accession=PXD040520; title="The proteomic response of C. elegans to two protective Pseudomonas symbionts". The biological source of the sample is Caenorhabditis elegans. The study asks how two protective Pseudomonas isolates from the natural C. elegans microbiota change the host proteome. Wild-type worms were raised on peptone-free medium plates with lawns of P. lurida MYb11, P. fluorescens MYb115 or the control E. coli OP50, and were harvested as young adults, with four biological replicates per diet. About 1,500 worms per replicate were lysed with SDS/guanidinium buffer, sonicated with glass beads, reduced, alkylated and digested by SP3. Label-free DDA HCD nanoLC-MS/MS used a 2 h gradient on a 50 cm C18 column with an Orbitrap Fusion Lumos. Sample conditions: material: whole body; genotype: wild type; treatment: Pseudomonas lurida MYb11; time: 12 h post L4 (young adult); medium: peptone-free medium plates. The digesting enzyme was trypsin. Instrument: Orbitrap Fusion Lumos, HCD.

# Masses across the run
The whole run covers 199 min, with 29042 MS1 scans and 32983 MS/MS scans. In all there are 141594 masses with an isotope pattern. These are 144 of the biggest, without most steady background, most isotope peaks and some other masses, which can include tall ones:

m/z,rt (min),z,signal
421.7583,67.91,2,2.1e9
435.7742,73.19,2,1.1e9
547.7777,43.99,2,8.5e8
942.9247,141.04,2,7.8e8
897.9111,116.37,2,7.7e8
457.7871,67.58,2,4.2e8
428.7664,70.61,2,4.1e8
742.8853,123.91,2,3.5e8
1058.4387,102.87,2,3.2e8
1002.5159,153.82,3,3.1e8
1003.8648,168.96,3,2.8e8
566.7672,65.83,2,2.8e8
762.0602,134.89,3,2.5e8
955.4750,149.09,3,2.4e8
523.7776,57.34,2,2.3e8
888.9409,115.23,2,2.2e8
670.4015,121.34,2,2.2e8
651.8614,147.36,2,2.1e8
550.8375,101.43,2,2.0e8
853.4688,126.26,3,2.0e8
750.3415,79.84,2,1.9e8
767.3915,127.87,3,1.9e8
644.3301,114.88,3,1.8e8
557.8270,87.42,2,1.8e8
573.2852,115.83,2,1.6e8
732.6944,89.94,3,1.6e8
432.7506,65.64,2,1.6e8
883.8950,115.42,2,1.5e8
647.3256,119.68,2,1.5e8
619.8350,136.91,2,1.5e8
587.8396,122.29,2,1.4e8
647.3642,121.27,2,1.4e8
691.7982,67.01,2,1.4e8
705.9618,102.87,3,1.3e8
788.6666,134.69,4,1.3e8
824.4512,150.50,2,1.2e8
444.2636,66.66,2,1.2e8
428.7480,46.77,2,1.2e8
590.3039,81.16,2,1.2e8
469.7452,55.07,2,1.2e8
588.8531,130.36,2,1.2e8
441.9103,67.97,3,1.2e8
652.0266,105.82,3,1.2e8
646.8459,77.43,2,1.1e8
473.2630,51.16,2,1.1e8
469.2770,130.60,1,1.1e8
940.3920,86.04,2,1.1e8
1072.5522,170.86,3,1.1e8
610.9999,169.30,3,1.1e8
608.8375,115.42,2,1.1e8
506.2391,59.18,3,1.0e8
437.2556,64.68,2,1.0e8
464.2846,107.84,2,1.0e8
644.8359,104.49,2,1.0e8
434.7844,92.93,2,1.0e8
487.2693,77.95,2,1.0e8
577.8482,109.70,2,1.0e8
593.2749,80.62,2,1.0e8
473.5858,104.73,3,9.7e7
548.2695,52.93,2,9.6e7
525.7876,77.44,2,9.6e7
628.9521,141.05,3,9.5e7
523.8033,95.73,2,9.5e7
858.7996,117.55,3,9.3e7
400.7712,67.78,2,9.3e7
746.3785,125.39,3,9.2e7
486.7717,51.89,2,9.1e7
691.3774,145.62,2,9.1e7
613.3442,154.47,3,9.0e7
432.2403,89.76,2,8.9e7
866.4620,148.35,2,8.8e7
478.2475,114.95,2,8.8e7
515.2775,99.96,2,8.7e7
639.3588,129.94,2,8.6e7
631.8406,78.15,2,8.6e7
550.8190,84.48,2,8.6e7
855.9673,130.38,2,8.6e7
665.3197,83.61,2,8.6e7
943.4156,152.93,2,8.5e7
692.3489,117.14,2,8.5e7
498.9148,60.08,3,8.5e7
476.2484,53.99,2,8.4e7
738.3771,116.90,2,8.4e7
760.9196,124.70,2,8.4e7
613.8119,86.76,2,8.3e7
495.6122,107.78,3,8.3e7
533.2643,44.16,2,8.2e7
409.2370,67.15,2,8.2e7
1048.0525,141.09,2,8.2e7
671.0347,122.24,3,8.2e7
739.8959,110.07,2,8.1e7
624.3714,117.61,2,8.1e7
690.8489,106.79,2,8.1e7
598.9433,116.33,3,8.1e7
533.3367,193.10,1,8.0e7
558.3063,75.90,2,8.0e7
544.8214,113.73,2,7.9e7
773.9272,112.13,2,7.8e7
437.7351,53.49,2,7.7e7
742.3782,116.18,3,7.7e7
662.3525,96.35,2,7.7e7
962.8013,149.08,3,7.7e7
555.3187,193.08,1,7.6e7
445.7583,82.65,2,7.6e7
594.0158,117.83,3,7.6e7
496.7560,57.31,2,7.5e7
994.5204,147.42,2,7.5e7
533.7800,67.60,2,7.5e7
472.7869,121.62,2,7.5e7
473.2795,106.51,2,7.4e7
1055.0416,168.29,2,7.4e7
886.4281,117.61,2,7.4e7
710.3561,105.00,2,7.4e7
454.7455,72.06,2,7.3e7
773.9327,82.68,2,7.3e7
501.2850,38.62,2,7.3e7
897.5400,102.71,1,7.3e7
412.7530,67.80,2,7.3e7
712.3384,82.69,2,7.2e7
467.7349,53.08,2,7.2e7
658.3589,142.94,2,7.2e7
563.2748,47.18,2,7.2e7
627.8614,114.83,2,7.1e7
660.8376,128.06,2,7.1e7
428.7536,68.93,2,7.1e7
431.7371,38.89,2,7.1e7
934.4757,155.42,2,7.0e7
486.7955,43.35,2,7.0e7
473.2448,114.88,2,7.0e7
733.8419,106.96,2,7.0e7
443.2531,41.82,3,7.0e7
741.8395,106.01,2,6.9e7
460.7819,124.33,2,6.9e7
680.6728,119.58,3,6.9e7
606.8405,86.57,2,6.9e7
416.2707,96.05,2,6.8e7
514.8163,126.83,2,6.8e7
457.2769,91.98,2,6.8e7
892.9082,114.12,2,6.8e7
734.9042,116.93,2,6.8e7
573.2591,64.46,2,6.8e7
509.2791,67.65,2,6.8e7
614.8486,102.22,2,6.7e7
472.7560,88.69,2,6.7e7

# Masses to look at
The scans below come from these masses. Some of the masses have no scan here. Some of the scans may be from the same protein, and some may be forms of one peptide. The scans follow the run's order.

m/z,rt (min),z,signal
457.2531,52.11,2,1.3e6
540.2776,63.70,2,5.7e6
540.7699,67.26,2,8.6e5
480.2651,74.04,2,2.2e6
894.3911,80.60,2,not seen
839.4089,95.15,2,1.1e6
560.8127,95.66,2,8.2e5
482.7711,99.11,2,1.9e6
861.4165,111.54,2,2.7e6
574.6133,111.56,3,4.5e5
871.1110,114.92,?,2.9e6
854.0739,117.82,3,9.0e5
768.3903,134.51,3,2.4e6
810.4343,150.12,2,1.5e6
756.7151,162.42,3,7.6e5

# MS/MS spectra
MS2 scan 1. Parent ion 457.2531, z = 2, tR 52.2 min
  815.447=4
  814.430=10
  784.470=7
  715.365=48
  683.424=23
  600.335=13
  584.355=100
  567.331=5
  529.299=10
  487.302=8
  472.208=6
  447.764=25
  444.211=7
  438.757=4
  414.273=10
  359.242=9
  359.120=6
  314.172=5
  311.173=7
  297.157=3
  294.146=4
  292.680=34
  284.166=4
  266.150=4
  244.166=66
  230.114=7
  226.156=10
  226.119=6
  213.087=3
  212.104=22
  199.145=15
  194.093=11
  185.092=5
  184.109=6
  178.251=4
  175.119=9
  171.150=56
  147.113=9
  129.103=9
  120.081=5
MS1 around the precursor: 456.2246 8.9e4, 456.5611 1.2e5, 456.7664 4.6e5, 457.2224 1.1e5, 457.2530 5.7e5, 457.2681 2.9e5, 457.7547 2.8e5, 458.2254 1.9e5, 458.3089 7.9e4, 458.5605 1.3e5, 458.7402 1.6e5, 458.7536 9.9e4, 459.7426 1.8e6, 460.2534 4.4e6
Peaks accounted for: y1 147.113 | y2 244.166 | y4 414.273 | y5 529.299 | y6 600.335 | y7 715.365 | y8 814.430 | b2 199.145 | b3 314.172 | y1-H2O 129.103 | y2-H2O 226.156 | a2 171.150 | int(DAN(+0.98)G) 359.120
ID: VVDAN(+0.98)GIPK [0.99]

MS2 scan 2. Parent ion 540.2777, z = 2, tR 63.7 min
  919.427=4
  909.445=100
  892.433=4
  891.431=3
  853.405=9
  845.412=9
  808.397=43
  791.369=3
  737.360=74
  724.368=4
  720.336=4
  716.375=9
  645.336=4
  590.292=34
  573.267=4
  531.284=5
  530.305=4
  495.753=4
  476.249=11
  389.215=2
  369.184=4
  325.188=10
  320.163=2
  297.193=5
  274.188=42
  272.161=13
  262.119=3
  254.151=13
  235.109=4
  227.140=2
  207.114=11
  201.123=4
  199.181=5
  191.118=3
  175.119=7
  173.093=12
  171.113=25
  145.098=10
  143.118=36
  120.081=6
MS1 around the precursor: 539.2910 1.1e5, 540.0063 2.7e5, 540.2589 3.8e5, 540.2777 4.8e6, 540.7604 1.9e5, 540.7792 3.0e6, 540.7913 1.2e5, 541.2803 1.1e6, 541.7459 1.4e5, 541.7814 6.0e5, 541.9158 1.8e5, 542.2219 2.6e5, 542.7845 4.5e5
Peaks accounted for: y1 175.119 | y2 274.188 | y3 389.215 | y4 476.249 | y5 590.292 | y6 737.360 | y6^2 369.184 | y7 808.397 | y8 909.445 | b2 171.113 | b3 272.161 | y5-NH3 573.267 | y6-NH3 720.336 | y7-NH3 791.369 | y8-H2O 891.431 | y9-H2O^2 495.753 | b3-H2O 254.151 | b4-H2O 325.188 | a2 143.118 | int(TA-CO) 145.098 | int(TA) 173.093 | int(VT) 201.123 | int(FN) 262.119 | int(TAF) 320.163 | imm. F 120.081
ID: AVTAFNSDVR [0.99]

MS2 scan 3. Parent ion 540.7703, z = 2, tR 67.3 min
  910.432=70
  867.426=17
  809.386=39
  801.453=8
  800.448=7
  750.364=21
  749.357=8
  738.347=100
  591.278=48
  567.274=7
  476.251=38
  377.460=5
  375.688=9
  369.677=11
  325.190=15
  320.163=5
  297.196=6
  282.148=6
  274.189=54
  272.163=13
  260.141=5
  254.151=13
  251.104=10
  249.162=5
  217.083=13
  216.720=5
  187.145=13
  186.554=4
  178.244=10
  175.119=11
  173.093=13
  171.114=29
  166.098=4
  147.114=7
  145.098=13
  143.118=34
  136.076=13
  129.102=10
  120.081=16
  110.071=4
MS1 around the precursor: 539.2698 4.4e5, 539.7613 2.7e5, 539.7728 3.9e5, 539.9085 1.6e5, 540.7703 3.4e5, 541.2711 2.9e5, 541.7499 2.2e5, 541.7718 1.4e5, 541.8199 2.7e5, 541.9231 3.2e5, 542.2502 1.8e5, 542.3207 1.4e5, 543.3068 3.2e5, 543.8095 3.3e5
Relative to scan 2, this peptide measures about 0.99 Da heavier. Recurring here: scan 2's b2, b3, y1, y2 and y4. Moved by the same mass, divided by the ion's charge: that scan's y5 to 591.278, y6 to 738.347, y6^2 to 369.677, y7 to 809.386, y8 to 910.432.
Peaks accounted for: y1 175.119 | y2 274.189 | y4 476.251 | y5 591.278 | y6 738.347 | y6^2 369.677 | y7 809.386 | y8 910.432 | b2 171.114 | b3 272.163 | b3-H2O 254.151 | b4-H2O 325.190 | a2 143.118 | int(TA-CO) 145.098 | int(TA) 173.093 | int(TAF) 320.163 | imm. F 120.081
ID: AVTAFN(+0.98)SDVR [0.99]

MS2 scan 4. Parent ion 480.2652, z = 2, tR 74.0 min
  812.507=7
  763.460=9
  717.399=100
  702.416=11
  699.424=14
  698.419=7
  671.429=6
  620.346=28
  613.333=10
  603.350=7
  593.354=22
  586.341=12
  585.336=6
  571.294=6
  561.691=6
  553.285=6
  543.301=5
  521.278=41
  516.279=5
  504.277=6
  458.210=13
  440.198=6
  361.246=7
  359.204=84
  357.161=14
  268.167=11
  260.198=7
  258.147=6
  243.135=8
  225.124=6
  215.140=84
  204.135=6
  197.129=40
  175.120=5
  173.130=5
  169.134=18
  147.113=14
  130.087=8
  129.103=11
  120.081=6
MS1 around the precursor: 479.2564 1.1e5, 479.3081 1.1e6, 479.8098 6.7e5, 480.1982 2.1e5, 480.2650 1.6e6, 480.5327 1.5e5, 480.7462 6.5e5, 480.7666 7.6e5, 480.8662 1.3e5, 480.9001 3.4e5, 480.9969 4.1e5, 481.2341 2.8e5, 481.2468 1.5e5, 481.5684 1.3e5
Peaks accounted for: y1 147.113 | y2 260.198 | y3 361.246 | y4 521.278 | y5 620.346 | y6 717.399 | y6^2 359.204 | b2 243.135 | y1-H2O 129.103 | y1-NH3 130.087 | b2-H2O 225.124 | a2 215.140 | int(PV-CO) 169.134 | int(PV) 197.129 | int(PVC(+57.02)) 357.161 | int(PVC(+57.02)T) 458.210 | int(PVC(+57.02)TL) 571.294
ID: EIPVC(+57.02)TLK [0.99]

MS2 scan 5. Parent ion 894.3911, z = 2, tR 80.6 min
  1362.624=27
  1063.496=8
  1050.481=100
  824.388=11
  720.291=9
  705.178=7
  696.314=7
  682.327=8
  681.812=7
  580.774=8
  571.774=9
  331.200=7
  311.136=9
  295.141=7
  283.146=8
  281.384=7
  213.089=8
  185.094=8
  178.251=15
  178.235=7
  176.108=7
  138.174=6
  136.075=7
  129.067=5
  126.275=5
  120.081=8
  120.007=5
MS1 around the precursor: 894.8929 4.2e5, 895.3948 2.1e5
Peaks accounted for: y3 331.200 | y6 696.314 | y7 824.388 | y9 1050.481 | y12 1362.624 | y12^2 681.812 | b2 311.136 | y10-H2O^2 580.774 | b6-H2O 720.291 | a2 283.146 | int(PS) 185.094 | int(DP) 213.089 | imm. F 120.081 | imm. Y 136.075
ID: FYDPSQPEQSYDSPK [0.90]

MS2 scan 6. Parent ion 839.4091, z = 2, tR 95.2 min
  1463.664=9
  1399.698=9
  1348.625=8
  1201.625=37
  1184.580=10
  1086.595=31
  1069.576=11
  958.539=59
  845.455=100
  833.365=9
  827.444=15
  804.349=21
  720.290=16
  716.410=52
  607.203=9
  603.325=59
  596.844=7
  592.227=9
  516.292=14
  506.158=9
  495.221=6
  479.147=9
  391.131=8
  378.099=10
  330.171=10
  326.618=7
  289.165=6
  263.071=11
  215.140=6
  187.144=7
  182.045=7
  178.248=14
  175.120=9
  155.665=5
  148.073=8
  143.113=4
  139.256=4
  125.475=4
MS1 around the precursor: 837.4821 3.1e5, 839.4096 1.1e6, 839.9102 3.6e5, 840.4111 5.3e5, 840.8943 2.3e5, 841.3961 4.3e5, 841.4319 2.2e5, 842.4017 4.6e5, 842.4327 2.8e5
Peaks accounted for: y1 175.120 | y2 289.165 | y4 516.292 | y5 603.325 | y6 716.410 | y7 845.455 | y8 958.539 | y9 1086.595 | y10 1201.625 | b2 215.140 | b3 330.171 | b5 592.227 | b6 720.290 | y7-H2O 827.444 | y9-NH3 1069.576 | y12-CH4SO 1399.698 | a2 187.144 | int(DM(+15.99)) 263.071 | int(DM(+15.99)D) 378.099 | int(M(+15.99)DQ) 391.131 | int(TDM(+15.99)D) 479.147 | int(DM(+15.99)DQ) 506.158
ID: ITDM(+15.99)DQIEISNLNR [0.99]

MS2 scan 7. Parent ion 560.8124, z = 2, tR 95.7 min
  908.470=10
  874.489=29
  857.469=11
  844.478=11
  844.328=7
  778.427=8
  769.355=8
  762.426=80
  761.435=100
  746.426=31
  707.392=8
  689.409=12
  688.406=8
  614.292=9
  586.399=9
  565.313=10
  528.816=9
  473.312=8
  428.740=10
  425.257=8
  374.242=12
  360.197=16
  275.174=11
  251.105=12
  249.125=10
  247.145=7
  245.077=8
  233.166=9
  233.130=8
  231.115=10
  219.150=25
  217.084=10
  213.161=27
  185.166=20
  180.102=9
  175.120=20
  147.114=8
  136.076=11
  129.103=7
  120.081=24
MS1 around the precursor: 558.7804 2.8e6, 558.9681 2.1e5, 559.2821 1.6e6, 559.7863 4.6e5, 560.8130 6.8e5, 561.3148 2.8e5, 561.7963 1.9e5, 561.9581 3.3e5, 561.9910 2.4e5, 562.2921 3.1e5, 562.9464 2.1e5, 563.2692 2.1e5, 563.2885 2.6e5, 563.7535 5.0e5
Peaks accounted for: y1 147.114 | y3 275.174 | y4 374.242 | y5 473.312 | y6 586.399 | y7 746.426 | y8 874.489 | b2 247.145 | y1-H2O 129.103 | y8-NH3 857.469 | a2 219.150 | imm. F 120.081
ID: VFQC(+57.02)LVVGAK [0.99]

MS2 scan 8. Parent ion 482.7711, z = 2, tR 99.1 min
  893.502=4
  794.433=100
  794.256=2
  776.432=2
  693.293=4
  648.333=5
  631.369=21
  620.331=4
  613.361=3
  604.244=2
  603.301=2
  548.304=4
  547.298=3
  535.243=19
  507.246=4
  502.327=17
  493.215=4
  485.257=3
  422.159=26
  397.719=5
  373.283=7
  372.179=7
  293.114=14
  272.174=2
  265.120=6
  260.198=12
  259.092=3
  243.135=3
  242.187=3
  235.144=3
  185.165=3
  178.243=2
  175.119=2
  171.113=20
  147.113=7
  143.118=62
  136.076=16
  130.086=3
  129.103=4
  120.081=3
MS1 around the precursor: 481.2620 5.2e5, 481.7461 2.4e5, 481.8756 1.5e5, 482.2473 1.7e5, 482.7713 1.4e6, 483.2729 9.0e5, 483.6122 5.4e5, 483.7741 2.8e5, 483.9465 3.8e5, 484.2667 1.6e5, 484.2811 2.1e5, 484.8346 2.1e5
Peaks accounted for: y1 147.113 | y2 260.198 | y3 373.283 | y4 502.327 | y5 631.369 | y6 794.433 | y6^2 397.719 | y7 893.502 | b2 171.113 | y1-H2O 129.103 | y1-NH3 130.086 | y2-H2O 242.187 | y5-H2O 613.361 | a2 143.118 | int(EL) 243.135 | int(EE) 259.092 | int(YE-CO) 265.120 | int(YE) 293.114 | int(EEL) 372.179 | int(YEE) 422.159 | int(YEEL) 535.243 | imm. Y 136.076
ID: AVYEELLK [0.99]

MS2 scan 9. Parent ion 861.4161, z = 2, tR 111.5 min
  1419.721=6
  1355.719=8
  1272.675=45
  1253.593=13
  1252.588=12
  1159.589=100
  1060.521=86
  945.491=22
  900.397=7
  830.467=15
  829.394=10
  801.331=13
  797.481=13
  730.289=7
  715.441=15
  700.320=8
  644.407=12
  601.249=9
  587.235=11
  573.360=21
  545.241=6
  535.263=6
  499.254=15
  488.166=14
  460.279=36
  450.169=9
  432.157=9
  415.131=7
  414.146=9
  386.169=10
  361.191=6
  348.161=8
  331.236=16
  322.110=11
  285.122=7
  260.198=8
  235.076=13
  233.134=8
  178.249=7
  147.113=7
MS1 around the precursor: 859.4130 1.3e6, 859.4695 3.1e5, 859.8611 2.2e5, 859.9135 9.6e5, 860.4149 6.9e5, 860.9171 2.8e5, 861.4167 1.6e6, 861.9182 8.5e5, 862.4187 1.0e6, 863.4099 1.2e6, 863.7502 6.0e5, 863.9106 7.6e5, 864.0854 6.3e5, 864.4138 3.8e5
Peaks accounted for: y1 147.113 | y2 260.198 | y3 331.236 | y4 460.279 | y5 573.360 | y6 644.407 | y7 715.441 | y8 830.467 | y9 945.491 | y10 1060.521 | y11 1159.589 | y12 1272.675 | y13 1419.721 | b5 450.169 | y13-CH4SO 1355.719 | b4-H2O 285.122 | b5-CH4SO 386.169 | b5-H2O 432.157 | b6-CH4SO 499.254 | b6-H2O 545.241 | int(SM(+15.99)) 235.076 | int(SSM(+15.99)) 322.110 | int(SM(+15.99)I) 348.161
ID: GASSM(+15.99)IVDDDAAIEALK [0.99]

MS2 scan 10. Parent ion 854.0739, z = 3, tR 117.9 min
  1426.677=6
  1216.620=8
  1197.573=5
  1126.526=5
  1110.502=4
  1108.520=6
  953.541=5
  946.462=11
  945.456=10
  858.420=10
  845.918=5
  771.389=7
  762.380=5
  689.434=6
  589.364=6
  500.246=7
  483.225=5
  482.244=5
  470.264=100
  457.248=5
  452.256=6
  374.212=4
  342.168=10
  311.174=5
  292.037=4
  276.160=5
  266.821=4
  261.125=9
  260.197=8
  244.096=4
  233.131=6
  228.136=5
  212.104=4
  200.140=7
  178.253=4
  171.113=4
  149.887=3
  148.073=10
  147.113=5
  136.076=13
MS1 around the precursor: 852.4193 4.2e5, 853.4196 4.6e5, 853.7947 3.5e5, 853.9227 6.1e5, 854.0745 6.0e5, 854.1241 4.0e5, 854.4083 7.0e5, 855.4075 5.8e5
Peaks accounted for: y1 147.113 | y2 276.160 | y4 470.264 | y7 771.389 | y8 858.420 | y9 945.456 | y10 1108.520 | b5 500.246 | b7 762.380 | y4-H2O 452.256 | b5-H2O 482.244 | b5-NH3 483.225 | int(QV-CO) 200.140 | int(QV) 228.136 | int(YP-CO) 233.131 | int(YP) 261.125 | imm. Y 136.076 | y9 13C 946.462
ID: GNTQVVYPYLTESYSSSVDPPEK [0.90]

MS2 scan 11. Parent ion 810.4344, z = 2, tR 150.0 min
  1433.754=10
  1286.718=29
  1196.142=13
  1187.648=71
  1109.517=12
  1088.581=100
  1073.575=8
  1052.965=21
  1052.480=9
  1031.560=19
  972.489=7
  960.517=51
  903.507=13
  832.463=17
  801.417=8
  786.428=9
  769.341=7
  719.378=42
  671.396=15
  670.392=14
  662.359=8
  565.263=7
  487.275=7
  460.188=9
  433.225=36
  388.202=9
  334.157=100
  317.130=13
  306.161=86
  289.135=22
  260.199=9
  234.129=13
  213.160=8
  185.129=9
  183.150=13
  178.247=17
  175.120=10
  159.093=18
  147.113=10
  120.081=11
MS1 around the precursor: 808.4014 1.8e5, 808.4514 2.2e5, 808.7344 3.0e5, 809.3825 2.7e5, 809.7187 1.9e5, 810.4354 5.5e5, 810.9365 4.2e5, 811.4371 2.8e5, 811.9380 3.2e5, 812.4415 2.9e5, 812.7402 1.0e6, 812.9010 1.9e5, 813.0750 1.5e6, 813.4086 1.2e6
Peaks accounted for: y1 147.113 | y2 260.199 | y5 662.359 | y6 719.378 | y7 832.463 | y8 903.507 | y9 960.517 | y10 1031.560 | y11 1088.581 | y12 1187.648 | y13 1286.718 | b2 334.157 | b3 433.225 | a2 306.161 | int(AI) 185.129 | int(IGC(+57.02)E) 460.188 | imm. F 120.081 | imm. W 159.093
ID: WFVVGAGAIGC(+57.02)ELLK [0.99]

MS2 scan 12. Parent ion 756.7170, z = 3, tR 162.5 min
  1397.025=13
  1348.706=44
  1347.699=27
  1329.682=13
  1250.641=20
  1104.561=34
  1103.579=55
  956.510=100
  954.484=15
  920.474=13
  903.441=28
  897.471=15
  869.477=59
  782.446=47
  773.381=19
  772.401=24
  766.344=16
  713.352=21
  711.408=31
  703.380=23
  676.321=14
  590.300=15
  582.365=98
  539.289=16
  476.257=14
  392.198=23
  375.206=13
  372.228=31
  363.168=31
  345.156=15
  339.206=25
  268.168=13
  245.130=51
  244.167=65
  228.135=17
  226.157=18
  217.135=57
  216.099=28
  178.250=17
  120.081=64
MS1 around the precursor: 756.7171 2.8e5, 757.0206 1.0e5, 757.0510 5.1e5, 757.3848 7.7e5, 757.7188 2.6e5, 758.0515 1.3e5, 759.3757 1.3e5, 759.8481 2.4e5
Peaks accounted for: y2 244.167 | y4 372.228 | y6 582.365 | y7 711.408 | y8 782.446 | y9 869.477 | y10 956.510 | y11 1103.579 | y12 1250.641 | y13 1347.699 | b2 216.099 | b3 363.168 | b4 476.257 | b5 590.300 | b6 703.380 | y2-H2O 226.157 | y13-H2O 1329.682 | b3-H2O 345.156 | b7-H2O 772.401 | b7-NH3 773.381 | b8-H2O 903.441 | int(PF-CO) 217.135 | int(LN) 228.135 | int(PF) 245.130 | int(PIG) 268.168 | int(PIGA) 339.206 | int(FLN) 375.206 | int(PFF) 392.198 | imm. F 120.081 | y13 13C 1348.706
ID: NTFLNLSMPFFSSAEPIGAPK [0.99]

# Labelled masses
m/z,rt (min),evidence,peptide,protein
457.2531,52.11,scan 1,VVDAN(+0.98)GIPK,uba-1
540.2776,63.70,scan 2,AVTAFNSDVR,uba-1
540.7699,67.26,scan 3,AVTAFN(+0.98)SDVR,uba-1
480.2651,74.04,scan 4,EIPVC(+57.02)TLK,uba-1
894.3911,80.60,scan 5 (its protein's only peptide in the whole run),FYDPSQPEQSYDSPK,C48B4.10 (rests on one peptide)
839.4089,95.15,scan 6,ITDM(+15.99)DQIEISNLNR,uba-1
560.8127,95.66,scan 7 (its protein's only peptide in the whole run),VFQC(+57.02)LVVGAK,miro-1 (rests on one peptide)
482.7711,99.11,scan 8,AVYEELLK,uba-1
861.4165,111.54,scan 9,GASSM(+15.99)IVDDDAAIEALK,uba-1
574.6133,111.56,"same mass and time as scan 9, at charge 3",GASSM(+15.99)IVDDDAAIEALK,uba-1
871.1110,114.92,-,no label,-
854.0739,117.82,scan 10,GNTQVVYPYLTESYSSSVDPPEK,uba-1
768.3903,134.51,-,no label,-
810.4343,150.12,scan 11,WFVVGAGAIGC(+57.02)ELLK,uba-1
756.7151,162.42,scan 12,NTFLNLSMPFFSSAEPIGAPK,uba-1

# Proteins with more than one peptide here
- Scans 1, 2, 3, 4, 6, 8, 9, 10, 11 and 12: 9 peptides of E1 ubiquitin-activating enzyme (uba-1, Q27481). These scans cover residues 520-534, 551-564, 584-593, 654-684, 871-887, 969-977, 985-1005 and 1073-1080 of its 1113 residues.